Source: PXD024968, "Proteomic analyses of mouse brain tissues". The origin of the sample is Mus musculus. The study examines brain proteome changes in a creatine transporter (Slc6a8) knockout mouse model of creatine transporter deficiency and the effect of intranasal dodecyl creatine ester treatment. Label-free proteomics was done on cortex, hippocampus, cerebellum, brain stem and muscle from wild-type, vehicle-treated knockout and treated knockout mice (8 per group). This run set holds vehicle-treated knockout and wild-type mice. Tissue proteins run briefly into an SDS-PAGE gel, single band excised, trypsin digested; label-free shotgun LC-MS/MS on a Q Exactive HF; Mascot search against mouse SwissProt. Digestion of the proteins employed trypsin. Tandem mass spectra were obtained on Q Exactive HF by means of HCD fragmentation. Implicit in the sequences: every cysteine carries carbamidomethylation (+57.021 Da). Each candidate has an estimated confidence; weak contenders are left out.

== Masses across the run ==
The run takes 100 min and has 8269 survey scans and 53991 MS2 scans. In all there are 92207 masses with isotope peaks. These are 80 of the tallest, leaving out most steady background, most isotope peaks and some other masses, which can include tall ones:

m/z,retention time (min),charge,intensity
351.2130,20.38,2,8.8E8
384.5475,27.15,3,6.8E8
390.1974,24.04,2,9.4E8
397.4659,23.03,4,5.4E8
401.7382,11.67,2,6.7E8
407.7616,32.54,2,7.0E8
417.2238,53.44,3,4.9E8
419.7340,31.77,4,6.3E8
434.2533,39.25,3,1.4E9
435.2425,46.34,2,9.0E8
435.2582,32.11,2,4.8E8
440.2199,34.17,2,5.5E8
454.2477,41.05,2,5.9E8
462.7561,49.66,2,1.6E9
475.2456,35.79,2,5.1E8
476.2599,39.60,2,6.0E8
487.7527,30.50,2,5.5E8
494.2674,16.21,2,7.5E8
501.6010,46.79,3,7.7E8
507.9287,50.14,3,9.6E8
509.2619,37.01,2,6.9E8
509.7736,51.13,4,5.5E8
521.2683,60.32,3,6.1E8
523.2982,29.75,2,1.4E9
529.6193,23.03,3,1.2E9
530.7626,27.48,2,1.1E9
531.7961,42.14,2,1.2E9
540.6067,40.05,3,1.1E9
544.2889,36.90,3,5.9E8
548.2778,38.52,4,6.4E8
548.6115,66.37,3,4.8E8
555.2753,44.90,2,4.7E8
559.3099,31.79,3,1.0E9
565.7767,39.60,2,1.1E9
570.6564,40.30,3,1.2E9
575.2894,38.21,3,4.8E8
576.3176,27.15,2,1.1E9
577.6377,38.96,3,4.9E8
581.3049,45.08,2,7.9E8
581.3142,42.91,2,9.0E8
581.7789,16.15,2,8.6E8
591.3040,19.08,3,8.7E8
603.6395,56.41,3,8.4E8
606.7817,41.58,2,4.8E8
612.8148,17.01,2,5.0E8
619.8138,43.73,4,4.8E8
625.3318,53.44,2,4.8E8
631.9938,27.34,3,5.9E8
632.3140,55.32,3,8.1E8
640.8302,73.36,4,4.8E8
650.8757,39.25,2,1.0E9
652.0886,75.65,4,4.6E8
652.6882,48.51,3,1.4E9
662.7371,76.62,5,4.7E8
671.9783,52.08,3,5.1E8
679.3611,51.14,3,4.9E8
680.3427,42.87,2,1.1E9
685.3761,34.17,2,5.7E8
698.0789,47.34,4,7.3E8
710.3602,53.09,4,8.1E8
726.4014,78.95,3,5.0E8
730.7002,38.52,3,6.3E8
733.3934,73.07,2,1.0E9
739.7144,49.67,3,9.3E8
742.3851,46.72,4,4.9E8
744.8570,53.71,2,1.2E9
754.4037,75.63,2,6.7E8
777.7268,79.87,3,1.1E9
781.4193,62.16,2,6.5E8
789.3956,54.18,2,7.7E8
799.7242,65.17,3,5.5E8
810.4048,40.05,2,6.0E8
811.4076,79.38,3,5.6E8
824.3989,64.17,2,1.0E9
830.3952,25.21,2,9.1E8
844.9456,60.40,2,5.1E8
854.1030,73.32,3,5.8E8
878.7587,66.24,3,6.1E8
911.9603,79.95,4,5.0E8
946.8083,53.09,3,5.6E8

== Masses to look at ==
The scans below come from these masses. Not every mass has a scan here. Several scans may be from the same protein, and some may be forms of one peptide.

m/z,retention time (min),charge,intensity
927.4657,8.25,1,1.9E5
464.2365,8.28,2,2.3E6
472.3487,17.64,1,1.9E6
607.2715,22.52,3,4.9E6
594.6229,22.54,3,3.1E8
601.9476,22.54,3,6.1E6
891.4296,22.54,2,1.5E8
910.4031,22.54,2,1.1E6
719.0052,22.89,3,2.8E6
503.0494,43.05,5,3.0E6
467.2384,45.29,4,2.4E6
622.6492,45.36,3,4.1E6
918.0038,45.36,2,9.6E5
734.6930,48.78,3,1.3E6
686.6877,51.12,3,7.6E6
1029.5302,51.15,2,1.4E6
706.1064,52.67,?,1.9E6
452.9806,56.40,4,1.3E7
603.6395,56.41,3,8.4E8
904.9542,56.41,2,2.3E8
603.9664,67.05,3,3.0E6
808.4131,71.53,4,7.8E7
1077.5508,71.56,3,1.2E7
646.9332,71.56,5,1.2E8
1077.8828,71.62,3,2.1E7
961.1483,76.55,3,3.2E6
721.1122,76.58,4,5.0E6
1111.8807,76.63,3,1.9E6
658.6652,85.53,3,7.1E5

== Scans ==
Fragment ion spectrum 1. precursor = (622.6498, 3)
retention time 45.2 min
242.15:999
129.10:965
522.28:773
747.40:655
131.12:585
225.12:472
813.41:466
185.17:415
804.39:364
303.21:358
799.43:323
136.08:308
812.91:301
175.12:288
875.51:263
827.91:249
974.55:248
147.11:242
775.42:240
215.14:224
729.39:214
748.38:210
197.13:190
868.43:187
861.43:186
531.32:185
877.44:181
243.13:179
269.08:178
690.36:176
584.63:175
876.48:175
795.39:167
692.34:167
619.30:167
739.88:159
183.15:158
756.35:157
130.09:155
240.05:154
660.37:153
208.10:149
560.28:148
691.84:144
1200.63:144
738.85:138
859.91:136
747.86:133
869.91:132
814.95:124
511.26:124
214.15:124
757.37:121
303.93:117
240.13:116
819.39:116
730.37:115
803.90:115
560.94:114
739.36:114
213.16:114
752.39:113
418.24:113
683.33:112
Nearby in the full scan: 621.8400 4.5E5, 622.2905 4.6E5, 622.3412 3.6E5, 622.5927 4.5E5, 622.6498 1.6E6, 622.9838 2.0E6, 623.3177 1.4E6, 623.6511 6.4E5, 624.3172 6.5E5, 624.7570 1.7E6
Assignment: IQLELNQVKSEIDRK and an iron(III) ion in place of three protons (+52.911 Da), position not fixed by the fragments - 90%
Interpreted peaks:
y1-18	129.10
y1-17	130.09
y1	147.11
a2	214.15
b2-17	225.12
b2	242.15
y2	303.21
y3	418.24
y4	531.32
b9(2+)	560.28
y5	660.37
y6-18	729.39
y6-17	730.37
y6	747.40
y12(2+)	756.35
y13-18(2+)	803.90
y13-17(2+)	804.39
y13(2+)	812.91
y13(2+)+i	813.41
y14-17(2+)	868.43
y7	875.51
y8	974.55

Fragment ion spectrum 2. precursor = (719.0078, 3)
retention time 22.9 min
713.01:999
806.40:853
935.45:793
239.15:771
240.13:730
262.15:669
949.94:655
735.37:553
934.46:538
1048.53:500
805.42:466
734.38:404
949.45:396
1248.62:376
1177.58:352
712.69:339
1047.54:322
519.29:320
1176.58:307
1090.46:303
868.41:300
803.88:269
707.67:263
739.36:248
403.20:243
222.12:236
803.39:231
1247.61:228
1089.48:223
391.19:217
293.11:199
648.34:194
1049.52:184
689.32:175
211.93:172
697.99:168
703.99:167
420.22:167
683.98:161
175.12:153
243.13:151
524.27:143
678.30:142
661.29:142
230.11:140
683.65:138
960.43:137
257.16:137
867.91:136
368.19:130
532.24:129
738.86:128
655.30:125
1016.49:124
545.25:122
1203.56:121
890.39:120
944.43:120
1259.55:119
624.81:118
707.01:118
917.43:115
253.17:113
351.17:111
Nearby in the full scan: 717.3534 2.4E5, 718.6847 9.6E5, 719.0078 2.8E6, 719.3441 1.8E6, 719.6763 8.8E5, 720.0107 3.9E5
Assignment: QKYEETQAELEASQ(deam)KESR - 99%
Interpreted peaks:
y1	175.12
TQ internal	230.11
b2-18	239.15
b2-17	240.13
EL internal	243.13
b2	257.16
y2	262.15
YE internal	293.11
y6(2+)	368.19
y3	391.19
b3-17	403.20
b3	420.22
y4	519.29
b4-17	532.24
b9-18(2+)	545.25
y11(2+)	624.81
y5	648.34
b5-17	661.29
b5	678.30
precursor-18(3+)	713.01
y6	735.37
y13(2+)	739.36
y14(2+)	803.88
y7	806.40
y15(2+)	868.41
b7-17	890.39
y8-18	917.43
y8	935.45
y16(2+)	949.94
b8-18	960.43
y9	1048.53
b9-18	1089.48
b9-17	1090.46
y10	1177.58
b10-17	1203.56
y11	1248.62

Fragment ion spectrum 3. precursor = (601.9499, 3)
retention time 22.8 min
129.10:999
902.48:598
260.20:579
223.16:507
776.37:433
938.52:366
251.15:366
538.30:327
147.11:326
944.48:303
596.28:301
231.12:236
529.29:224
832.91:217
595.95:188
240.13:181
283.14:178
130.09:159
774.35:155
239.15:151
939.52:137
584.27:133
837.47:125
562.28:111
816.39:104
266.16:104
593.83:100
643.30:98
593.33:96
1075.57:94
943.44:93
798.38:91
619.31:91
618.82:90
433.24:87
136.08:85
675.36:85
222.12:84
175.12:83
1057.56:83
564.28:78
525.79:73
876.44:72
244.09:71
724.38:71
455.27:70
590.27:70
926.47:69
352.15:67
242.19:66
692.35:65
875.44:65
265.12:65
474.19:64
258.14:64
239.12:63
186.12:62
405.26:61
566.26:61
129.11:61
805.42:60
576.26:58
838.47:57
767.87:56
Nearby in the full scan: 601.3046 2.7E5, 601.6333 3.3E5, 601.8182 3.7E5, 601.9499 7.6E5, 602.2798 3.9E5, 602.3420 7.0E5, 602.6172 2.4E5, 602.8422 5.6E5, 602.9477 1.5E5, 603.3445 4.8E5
Assignment: QKYEETQAELEASQK with a sodium ion in place of a proton (+21.982 Da) (unlocalised) - 40%; alternatively something unlisted - 60%
Interpreted peaks:
y1-18	129.10
y1-17	130.09
immonium Y	136.08
y1	147.11
b2-18	239.15
b2-17	240.13
y2-17	258.14
y4	433.24
y5	562.28
precursor-18(3+)	595.95
precursor-17(3+)	596.28
y6	675.36
y13(2+)	774.35

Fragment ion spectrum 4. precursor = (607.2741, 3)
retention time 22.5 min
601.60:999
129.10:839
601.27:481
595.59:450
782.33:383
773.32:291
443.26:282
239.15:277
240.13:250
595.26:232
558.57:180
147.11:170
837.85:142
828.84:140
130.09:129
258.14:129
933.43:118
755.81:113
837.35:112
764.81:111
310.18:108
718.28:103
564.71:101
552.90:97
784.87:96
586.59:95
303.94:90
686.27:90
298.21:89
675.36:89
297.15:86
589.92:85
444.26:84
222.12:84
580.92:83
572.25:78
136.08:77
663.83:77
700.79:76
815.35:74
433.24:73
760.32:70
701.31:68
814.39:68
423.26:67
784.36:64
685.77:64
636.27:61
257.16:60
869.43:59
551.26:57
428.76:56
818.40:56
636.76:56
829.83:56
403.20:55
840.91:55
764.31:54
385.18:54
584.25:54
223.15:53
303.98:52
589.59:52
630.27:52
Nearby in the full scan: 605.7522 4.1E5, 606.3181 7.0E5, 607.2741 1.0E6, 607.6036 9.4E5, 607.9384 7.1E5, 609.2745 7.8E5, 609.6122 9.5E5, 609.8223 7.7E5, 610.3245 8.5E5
Relative to scan 2, this peptide measures about 335.20 Da lighter. The peaks in common include that scan's b2. Moved by the same mass, divided by the ion's charge: that scan's y14(2+) to 636.27 (y11(2+) here), y15(2+) to 700.79 (y12(2+) here), y16(2+) to 782.33 (y13(2+) here).
Assignment: QKYEETQAELEASQK, carrying a potassium ion in place of a proton (+37.956 Da) at an undetermined site - 90%
Interpreted peaks:
y1-18	129.10
y1-17	130.09
immonium Y	136.08
y1	147.11
b2-18	239.15
b2-17	240.13
b2	257.16
y2-17	258.14
b3-17	403.20
y4	433.24
b9-17(2+)	564.71
precursor-18(3+)	601.27
precursor-17(3+)	601.60
y11(2+)	636.27
y6	675.36
b11-17(2+)	685.77
b11-17(2+)+i	686.27
y12(2+)	700.79
b13-18(2+)	764.31
b13-17(2+)	764.81
b13(2+)	773.32
y13(2+)	782.33
b14-17(2+)	828.84
b14(2+)	837.35
y14-17(2+)	837.85

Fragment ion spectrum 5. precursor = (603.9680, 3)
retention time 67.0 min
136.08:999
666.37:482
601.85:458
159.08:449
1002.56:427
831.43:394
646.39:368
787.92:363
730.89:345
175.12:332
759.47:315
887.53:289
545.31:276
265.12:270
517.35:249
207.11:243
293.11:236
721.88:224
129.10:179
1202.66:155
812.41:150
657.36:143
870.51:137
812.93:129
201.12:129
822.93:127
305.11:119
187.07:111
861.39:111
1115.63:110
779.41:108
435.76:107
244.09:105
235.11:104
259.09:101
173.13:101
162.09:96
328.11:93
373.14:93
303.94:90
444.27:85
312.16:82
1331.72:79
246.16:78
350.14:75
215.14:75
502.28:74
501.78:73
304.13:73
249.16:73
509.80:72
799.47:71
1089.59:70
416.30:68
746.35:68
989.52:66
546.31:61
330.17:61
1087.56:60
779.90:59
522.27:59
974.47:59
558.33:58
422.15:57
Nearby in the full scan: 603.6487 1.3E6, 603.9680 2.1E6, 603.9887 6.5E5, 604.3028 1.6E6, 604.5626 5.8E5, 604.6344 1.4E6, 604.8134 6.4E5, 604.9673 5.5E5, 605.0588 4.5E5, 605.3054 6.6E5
Assignment: N(deam)AYEESLDQLETLKR - 95%
Interpreted peaks:
immonium Y	136.08
a2	159.08
SL-28 internal	173.13
y1	175.12
b2	187.07
SL internal	201.12
AY-28 internal	207.11
TL internal	215.14
AY internal	235.11
DQ internal	244.09
EE internal	259.09
YE-28 internal	265.12
YE internal	293.11
ESL-18 internal	312.16
ESL internal	330.17
b3	350.14
y3	416.30
YEE internal	422.15
y7-17(2+)	435.76
y7(2+)	444.27
y8(2+)	501.78
y8(2+)+i	502.28
y4	517.35
y9(2+)	558.33
y10(2+)	601.85
y5	646.39
y11-18(2+)	657.36
y11(2+)	666.37
y12-18(2+)	721.88
y12(2+)	730.89
y6	759.47
y13(2+)	812.41
y7-17	870.51
y7	887.53
y8	1002.56
y9	1115.63
y10	1202.66
y11	1331.72

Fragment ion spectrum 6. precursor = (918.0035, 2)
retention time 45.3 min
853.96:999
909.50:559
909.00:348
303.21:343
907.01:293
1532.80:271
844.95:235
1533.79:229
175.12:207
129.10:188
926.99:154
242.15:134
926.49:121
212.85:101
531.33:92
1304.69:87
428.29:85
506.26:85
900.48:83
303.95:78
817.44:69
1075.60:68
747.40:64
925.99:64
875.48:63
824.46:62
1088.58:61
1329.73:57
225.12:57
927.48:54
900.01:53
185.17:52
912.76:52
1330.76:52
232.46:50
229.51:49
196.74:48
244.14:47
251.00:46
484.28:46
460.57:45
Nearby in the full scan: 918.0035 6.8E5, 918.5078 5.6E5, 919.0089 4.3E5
Compared with scan 1, this peptide measures about 30.94 Da lighter. Recurring here: that scan's b2, y2, y4 and y6.
Assignment: IQLELNQVKSEIDRK with a sodium ion in place of a proton (+21.982 Da); the site is not settled - 90%
Interpreted peaks:
y1-18	129.10
b2-17	225.12
b2	242.15
y2	303.21
b4	506.26
y4	531.33
y6	747.40
b14(2+)	844.95
y7	875.48
precursor-18(2+)	909.00
precursor-17(2+)	909.50
b11	1304.69
y11	1329.73
b13	1532.80

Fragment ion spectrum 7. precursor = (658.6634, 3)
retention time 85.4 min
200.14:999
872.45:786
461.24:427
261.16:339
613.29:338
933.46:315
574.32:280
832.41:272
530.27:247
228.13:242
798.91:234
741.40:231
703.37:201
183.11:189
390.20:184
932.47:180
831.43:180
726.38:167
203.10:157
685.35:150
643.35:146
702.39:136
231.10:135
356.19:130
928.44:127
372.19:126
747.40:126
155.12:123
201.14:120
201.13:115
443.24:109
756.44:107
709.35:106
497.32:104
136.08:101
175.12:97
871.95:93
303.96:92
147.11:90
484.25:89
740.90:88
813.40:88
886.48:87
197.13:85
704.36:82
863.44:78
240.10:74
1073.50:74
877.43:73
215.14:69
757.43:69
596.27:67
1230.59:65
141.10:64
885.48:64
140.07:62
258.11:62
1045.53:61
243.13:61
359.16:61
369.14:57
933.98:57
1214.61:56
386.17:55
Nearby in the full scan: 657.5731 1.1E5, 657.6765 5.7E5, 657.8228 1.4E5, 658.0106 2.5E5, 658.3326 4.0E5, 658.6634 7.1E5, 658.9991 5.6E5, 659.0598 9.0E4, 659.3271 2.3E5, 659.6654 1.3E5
Assignment: NLQQEISDLTEQIAEGGK picked at isotope +1 - 85%; alternatively something unlisted - 15%
Interpreted peaks:
y1	147.11
LT-18 internal	197.13
a2	200.14
TE-28 internal	203.10
LT internal	215.14
b2	228.13
TE internal	231.10
QE-18 internal	240.10
EI internal	243.13
QE internal	258.11
y3	261.16
b3	356.19
TEQ internal	359.16
y4-18	372.19
QQE internal	386.17
y4	390.20
y5	461.24
b4	484.25
y6	574.32
b5-17	596.27
b5	613.29
y7-17	685.35
y7	702.39
b6-17	709.35
b6	726.38
b7	813.40
y8	831.43
b8	928.44
y9	932.47
y12-17	1230.59

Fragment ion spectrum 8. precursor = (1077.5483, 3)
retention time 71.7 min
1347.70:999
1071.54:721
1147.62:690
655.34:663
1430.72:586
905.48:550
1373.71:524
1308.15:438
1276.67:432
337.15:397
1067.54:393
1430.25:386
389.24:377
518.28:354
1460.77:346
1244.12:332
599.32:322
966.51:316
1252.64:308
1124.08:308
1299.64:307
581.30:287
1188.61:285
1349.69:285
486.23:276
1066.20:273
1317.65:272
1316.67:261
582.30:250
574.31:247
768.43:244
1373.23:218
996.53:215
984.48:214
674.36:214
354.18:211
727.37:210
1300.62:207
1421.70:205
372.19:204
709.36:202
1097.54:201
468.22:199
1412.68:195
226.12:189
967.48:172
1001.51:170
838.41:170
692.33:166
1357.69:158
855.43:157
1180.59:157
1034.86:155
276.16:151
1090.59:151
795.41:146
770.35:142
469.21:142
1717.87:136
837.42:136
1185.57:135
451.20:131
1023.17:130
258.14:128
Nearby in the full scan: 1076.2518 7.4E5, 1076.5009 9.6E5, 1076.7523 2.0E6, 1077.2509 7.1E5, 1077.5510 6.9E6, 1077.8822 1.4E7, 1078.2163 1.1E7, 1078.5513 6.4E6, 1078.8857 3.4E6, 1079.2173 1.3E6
Assignment: ENKNLQQEISDLTEQIAEGGKHIHELEK - 99%
Interpreted peaks:
y2-18	258.14
y2	276.16
b3-18	354.18
b3	372.19
y3	389.24
b4-18	468.22
b4-17	469.21
b4	486.23
y4	518.28
y10(2+)	574.31
b5-18	581.30
b5-17	582.30
b5	599.32
y5	655.34
y12(2+)	674.36
b6-18	709.36
b6	727.37
y6	768.43
b7-18	837.42
b7-17	838.41
b7	855.43
y7	905.48
y17(2+)	966.51
b8	984.48
y19(2+)	1067.54
precursor-18(3+)	1071.54
y9	1090.59
b9	1097.54
y20(2+)	1124.08
y10	1147.62
y21(2+)	1188.61
y22-17(2+)	1244.12
y22(2+)	1252.64
y11	1276.67
b11	1299.64
y23-17(2+)	1308.15
y23(2+)	1316.67
y12	1347.70
b12	1412.68
b25(2+)	1421.70
y13	1460.77
y15	1717.87

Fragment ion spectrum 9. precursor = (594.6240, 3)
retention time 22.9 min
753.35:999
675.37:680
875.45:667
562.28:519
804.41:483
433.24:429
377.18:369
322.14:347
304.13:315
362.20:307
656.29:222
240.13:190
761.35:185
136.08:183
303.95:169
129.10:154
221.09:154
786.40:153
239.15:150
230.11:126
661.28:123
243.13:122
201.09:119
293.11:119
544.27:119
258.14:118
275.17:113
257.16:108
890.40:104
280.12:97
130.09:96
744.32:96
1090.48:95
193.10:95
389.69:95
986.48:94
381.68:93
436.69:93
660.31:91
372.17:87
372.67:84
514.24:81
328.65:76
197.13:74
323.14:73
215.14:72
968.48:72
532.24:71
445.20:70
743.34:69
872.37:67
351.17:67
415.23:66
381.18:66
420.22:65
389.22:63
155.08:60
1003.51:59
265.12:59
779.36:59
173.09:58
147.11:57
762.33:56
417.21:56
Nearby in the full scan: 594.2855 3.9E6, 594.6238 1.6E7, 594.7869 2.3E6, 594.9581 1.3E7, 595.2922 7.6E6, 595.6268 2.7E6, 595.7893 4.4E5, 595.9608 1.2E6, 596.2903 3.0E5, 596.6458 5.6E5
Compared with scan 4, this peptide measures about 37.95 Da lighter. Shared peaks include that scan's b2, y1, y4 and y6.
Assignment: QKYEETQAELEASQK - 99%
Interpreted peaks:
y1-18	129.10
y1-17	130.09
immonium Y	136.08
y1	147.11
y3-17(2+)	173.09
AE internal	201.09
EL-28 internal	215.14
TQ internal	230.11
b2-18	239.15
b2-17	240.13
EL internal	243.13
b2	257.16
y2-17	258.14
YE-28 internal	265.12
y2	275.17
YE internal	293.11
y3	362.20
b6-18(2+)	381.18
y4-18	415.23
b3	420.22
y4	433.24
b7-18(2+)	445.20
b4-17	532.24
y5-18	544.27
y5	562.28
b5-17	661.28
y6	675.37
b6-18	761.35
b6-17	762.33
b6	779.36
y7-18	786.40
y7	804.41
y8	875.45
y9-17	986.48
y9	1003.51
b9-17	1090.48

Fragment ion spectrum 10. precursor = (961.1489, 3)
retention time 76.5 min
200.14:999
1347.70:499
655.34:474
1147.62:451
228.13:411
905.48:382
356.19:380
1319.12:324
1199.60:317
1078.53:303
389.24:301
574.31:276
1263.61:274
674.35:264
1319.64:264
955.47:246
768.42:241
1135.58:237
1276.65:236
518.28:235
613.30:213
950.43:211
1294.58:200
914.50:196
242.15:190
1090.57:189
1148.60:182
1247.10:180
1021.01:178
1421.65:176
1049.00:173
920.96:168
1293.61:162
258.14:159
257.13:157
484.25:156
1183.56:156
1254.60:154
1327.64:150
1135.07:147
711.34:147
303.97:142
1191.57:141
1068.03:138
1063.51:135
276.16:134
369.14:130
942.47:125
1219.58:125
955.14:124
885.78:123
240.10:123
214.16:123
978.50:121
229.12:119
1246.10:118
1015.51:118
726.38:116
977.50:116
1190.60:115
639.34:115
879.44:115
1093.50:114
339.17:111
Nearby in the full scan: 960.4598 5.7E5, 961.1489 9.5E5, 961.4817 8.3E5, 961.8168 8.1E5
Relative to scan 8, the neutral mass is about 349.20 Da lighter. The peaks in common include scan 8's y4, y5, y6, y7, y10, y10(2+), y12 and y12(2+). Moved by the same mass, divided by the ion's charge: that scan's b11 to 950.43 (b8 here), b25(2+) to 1247.10 (b22(2+) here).
Assignment: NLQQEISDLTEQIAEGGKHIHELEK with a sodium ion in place of a proton (+21.982 Da) (unlocalised) - 90%
Interpreted peaks:
a2	200.14
LQ-28 internal	214.16
b2	228.13
LQ internal	242.15
QQ internal	257.13
y2-18	258.14
y2	276.16
b3-17	339.17
b3	356.19
y3	389.24
b4	484.25
y4	518.28
y10(2+)	574.31
b5	613.30
y5	655.34
y12(2+)	674.35
b6	726.38
y6	768.42
y7	905.48
b8	950.43
precursor-18(3+)	955.14
precursor-17(3+)	955.47
b19-17(2+)	1049.00
b9	1063.51
y19(2+)	1078.53
y20(2+)	1135.07
y20(2+)+i	1135.58
y10	1147.62
y21-18(2+)	1190.60
y21(2+)	1199.60
b22(2+)	1247.10
y22(2+)	1263.61
b11	1293.61
y12	1347.70
b12	1421.65

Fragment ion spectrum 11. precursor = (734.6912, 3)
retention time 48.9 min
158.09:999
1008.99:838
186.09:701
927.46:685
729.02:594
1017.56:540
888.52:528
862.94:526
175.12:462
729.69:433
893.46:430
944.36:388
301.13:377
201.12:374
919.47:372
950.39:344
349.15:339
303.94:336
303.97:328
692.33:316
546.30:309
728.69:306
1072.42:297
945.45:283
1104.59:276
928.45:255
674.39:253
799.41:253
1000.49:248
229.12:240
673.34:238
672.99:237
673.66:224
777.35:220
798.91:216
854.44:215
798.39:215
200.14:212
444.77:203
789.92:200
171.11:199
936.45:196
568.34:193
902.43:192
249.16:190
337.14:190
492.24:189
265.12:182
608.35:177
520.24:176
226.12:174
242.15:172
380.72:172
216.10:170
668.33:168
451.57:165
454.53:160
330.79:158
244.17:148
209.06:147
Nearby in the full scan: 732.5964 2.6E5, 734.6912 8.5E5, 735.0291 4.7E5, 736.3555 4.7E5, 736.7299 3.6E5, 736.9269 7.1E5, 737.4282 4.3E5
Assignment: NAYEESLDQLETLKRENK plus a sodium ion in place of a proton (+21.982 Da), site not determined - 90%
Interpreted peaks:
a2	158.09
b2	186.09
SL internal	201.12
LD internal	229.12
QL internal	242.15
b3	349.15
y7(2+)	444.77
y4	546.30
y5	674.39
precursor-18(3+)	728.69
precursor-17(3+)	729.02
y14-17(2+)	854.44
y14(2+)	862.94
y7	888.52
y15(2+)	927.46
b8	944.36
y16-17(2+)	1000.49
y16(2+)	1008.99
y8	1017.56
b9	1072.42

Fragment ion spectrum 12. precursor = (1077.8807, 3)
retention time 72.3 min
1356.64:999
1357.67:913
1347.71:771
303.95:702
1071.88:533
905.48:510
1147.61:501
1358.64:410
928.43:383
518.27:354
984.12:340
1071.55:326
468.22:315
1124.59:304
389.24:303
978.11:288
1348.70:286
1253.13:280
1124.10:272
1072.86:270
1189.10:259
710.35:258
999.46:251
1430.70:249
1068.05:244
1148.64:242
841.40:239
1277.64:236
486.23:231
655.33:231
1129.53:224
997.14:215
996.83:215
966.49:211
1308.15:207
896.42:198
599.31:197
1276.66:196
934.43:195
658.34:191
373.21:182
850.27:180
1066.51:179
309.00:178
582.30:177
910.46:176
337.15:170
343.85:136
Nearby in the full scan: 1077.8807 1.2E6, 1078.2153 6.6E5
Against scan 8, the neutral mass is about 1.00 Da heavier. Shared peaks include that scan's b5, y3, y4, y5, y7, y10, y11 and y12. Moved by the same mass, divided by the ion's charge: scan 8's y19(2+) to 1068.05, y20(2+) to 1124.59, y21(2+) to 1189.10, y22(2+) to 1253.13.
Assignment: ENKNLQQEISDLTEQ(deam)IAEGGKHIHELEK - 85%; alternatively something unlisted - 15%
Interpreted peaks:
y3	389.24
b4-18	468.22
b4	486.23
y4	518.27
b5-17	582.30
b5	599.31
y5	655.33
b6-17	710.35
y7	905.48
y16(2+)	910.46
b16-17(2+)	934.43
y19(2+)	1068.05
precursor-18(3+)	1071.88
y20(2+)	1124.59
y10	1147.61
y21(2+)	1189.10
y22(2+)	1253.13
y11	1276.66
y23-18(2+)	1308.15
y12	1347.71
b24(2+)	1357.67
y25(2+)	1430.70

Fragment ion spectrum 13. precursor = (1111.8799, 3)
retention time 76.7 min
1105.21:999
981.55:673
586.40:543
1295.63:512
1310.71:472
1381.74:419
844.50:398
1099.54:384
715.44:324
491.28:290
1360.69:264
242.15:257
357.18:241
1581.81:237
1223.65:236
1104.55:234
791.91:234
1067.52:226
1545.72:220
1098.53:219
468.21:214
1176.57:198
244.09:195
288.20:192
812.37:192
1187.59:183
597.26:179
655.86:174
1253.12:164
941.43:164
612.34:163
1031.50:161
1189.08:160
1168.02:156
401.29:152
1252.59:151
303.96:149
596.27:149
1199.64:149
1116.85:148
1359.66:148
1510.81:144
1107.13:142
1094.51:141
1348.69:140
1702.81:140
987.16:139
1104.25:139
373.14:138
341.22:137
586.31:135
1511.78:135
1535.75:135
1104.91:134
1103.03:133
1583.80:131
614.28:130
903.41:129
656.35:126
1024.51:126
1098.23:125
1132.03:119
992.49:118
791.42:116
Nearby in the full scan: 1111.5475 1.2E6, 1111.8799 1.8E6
Assignment: QIDQEKSELQASLEEAEASLEHEEGKILR with an aluminium ion in place of three protons (+23.958 Da) (unlocalised) - 90%
Interpreted peaks:
b2	242.15
DQ internal	244.09
y2	288.20
b3	357.18
DQE internal	373.14
y3	401.29
b4-17	468.21
y8(2+)	491.28
y5	586.40
b5-18	596.27
b5-17	597.26
y10(2+)	612.34
b5	614.28
y11(2+)	655.86
y6	715.44
y14(2+)	791.42
b14(2+)	812.37
y7	844.50
b16-18(2+)	903.41
y8	981.55
b21-18(2+)	1168.02
y22(2+)	1253.12
y11	1310.71
y24(2+)	1360.69
y12	1381.74
y13	1510.81
y14	1581.81

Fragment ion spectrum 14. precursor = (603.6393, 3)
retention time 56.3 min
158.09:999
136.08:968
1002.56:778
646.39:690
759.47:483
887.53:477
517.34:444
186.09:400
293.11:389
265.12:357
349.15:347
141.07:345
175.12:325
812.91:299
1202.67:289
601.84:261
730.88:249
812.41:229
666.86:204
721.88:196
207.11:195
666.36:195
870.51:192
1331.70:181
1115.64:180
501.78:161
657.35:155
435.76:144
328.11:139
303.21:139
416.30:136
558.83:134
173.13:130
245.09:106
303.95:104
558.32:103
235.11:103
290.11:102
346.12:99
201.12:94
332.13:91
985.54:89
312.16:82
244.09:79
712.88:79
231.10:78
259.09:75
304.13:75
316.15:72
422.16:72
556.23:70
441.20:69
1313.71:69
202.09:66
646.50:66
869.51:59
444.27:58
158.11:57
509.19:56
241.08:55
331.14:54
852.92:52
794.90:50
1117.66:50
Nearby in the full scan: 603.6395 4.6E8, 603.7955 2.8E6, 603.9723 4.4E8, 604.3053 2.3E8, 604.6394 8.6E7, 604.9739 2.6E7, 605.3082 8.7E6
Compared with scan 5, the neutral mass is about 0.99 Da lighter. The peaks in common include scan 5's y8(2+), y9, y9(2+), y10, y10(2+), y11(2+), y12(2+) and y13(2+). Shifted by that mass: that scan's b2 to 186.09, b3 to 349.15.
Assignment: NAYEESLDQLETLKR - 99%
Interpreted peaks:
immonium Y	136.08
a2	158.09
SL-28 internal	173.13
y1	175.12
b2	186.09
SL internal	201.12
AY-28 internal	207.11
ET internal	231.10
AY internal	235.11
EE-18 internal	241.08
DQ internal	244.09
EE internal	259.09
YE-28 internal	265.12
YE internal	293.11
y2	303.21
SLD internal	316.15
EES-18 internal	328.11
b3-18	331.14
b3-17	332.13
EES internal	346.12
b3	349.15
y3	416.30
YEE internal	422.16
y7-17(2+)	435.76
y7(2+)	444.27
y8(2+)	501.78
YEES internal	509.19
y4	517.34
y9(2+)	558.32
y9(2+)+i	558.83
y10(2+)	601.84
y5	646.39
y11-18(2+)	657.35
y11(2+)	666.36
y12-18(2+)	721.88
y12(2+)	730.88
y6	759.47
y13(2+)	812.41
y13(2+)+i	812.91
y7-18	869.51
y7-17	870.51
y7	887.53
y8-17	985.54
y8	1002.56
y9	1115.64
y10	1202.67
y11-18	1313.71

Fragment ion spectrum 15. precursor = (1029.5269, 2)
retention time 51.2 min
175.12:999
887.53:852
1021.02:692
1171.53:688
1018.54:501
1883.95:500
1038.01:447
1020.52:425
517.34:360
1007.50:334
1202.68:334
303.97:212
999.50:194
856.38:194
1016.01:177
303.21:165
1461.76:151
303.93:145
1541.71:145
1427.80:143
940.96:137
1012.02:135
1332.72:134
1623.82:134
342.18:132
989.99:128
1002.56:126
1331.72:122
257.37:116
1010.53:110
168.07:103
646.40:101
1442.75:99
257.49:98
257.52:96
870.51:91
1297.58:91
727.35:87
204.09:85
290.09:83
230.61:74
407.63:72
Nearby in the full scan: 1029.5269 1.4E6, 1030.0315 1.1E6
Compared with scan 14, the neutral mass is about 249.14 Da heavier. Recurring here: scan 14's y1, y2, y4, y7, y8 and y10.
Assignment: VKNAYEESLDQLETLKR with a sodium ion in place of a proton (+21.982 Da) (unlocalised) - 90%
Interpreted peaks:
y1	175.12
y2	303.21
y4	517.34
b6	727.35
b7	856.38
y7-17	870.51
y7	887.53
y8	1002.56
precursor-18(2+)	1020.52
precursor-17(2+)	1021.02
b10	1171.53
y10	1202.68
y11	1331.72
y11+i	1332.72
b13	1541.71
b16	1883.95

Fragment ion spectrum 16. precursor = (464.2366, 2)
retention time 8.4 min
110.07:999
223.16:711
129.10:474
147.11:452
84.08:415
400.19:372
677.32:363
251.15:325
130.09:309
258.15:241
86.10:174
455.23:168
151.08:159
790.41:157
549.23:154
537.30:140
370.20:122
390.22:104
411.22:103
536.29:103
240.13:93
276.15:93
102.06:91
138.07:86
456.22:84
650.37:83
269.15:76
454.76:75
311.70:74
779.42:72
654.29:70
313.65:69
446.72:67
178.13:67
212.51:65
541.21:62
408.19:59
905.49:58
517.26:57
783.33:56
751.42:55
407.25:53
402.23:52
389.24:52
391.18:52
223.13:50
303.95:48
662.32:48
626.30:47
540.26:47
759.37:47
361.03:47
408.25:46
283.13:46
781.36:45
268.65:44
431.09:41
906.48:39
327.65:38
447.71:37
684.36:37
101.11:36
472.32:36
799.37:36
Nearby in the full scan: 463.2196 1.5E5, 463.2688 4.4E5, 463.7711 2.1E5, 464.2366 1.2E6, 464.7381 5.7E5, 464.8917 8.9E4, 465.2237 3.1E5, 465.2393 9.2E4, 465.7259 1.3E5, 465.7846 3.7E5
Assignment: HIHELEK and a sodium ion in place of a proton (+21.982 Da), position not fixed by the fragments - 90%
Interpreted peaks:
immonium K-17	84.08
immonium L/I	86.10
immonium K	101.11
immonium E	102.06
immonium H	110.07
y1-18	129.10
y1-17	130.09
y1	147.11
a2	223.16
b2	251.15
y2-18	258.15
y2	276.15
b3-18	370.20
y3	389.24
b6(2+)	391.18
precursor-18(2+)	455.23
y4	540.26
y5	677.32
b6	781.36
y6	790.41

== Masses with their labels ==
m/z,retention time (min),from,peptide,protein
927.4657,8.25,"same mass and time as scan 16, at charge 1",HIHELEK + a sodium ion in place of a proton (+21.982 Da) (site open),Myh4 (or a close relative)
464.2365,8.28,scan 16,HIHELEK + a sodium ion in place of a proton (+21.982 Da) (site open),Myh4 (or a close relative)
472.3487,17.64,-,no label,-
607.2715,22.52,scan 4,"QKYEETQAELEASQK, carrying a potassium ion in place of a proton (+37.956 Da) at an undetermined site",Myh4
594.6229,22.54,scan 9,QKYEETQAELEASQK,Myh4
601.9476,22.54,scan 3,"QKYEETQAELEASQK, carrying a sodium ion in place of a proton (+21.982 Da) at an undetermined site (only a guess)","Myh4, if the peptide is right"
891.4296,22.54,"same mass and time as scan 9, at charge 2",QKYEETQAELEASQK,Myh4
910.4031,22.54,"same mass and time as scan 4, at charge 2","QKYEETQAELEASQK, carrying a potassium ion in place of a proton (+37.956 Da) at an undetermined site",Myh4
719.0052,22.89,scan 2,QKYEETQAELEASQ(deam)KESR,Myh4
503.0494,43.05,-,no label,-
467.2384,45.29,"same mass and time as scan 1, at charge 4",IQLELNQVKSEIDRK with an iron(III) ion in place of three protons (+52.911 Da); the site is not settled,Myh4 (or a close relative)
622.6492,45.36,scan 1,"IQLELNQVKSEIDRK plus an iron(III) ion in place of three protons (+52.911 Da), site not determined",Myh4 (or a close relative)
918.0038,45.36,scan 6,"IQLELNQVKSEIDRK plus a sodium ion in place of a proton (+21.982 Da), site not determined",Myh4 (or a close relative)
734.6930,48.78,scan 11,NAYEESLDQLETLKRENK + a sodium ion in place of a proton (+21.982 Da) (site open),Myh4 (or a close relative)
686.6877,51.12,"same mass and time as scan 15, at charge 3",VKNAYEESLDQLETLKR with a sodium ion in place of a proton (+21.982 Da); the site is not settled,Myh4
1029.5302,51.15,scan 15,"VKNAYEESLDQLETLKR and a sodium ion in place of a proton (+21.982 Da), position not fixed by the fragments",Myh4
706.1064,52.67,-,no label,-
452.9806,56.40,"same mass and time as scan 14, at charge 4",NAYEESLDQLETLKR,Myh4 (or a close relative)
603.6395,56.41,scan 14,NAYEESLDQLETLKR,Myh4 (or a close relative)
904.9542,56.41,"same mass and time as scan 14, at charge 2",NAYEESLDQLETLKR,Myh4 (or a close relative)
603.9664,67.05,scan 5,N(deam)AYEESLDQLETLKR,Myh4 (or a close relative)
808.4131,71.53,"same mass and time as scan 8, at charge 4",ENKNLQQEISDLTEQIAEGGKHIHELEK,Myh4 (or a close relative)
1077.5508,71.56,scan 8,ENKNLQQEISDLTEQIAEGGKHIHELEK,Myh4 (or a close relative)
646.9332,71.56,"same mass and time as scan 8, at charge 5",ENKNLQQEISDLTEQIAEGGKHIHELEK,Myh4 (or a close relative)
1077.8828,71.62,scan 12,ENKNLQQEISDLTEQ(deam)IAEGGKHIHELEK,Myh4 (or a close relative)
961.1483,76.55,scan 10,"NLQQEISDLTEQIAEGGKHIHELEK, carrying a sodium ion in place of a proton (+21.982 Da) at an undetermined site",Myh4 (or a close relative)
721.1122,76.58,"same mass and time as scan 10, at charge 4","NLQQEISDLTEQIAEGGKHIHELEK, carrying a sodium ion in place of a proton (+21.982 Da) at an undetermined site",Myh4 (or a close relative)
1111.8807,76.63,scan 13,"QIDQEKSELQASLEEAEASLEHEEGKILR, carrying an aluminium ion in place of three protons (+23.958 Da) at an undetermined site",Myh4
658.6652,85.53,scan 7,NLQQEISDLTEQIAEGGK picked at isotope +1,Myh4 (or a close relative)

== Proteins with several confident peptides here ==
- Scans 1, 2, 4, 5, 6, 7, 8, 9, 10, 11, 12, 13, 14, 15 and 16: 11 peptides of Myosin-4 (Myh4, Q5SX39). These scans cover residues 1462-1479, 1488-1532 and 1536-1579 of its 1939 residues. 7 of the peptides could also come from a close relative. Scan 3 may belong here too.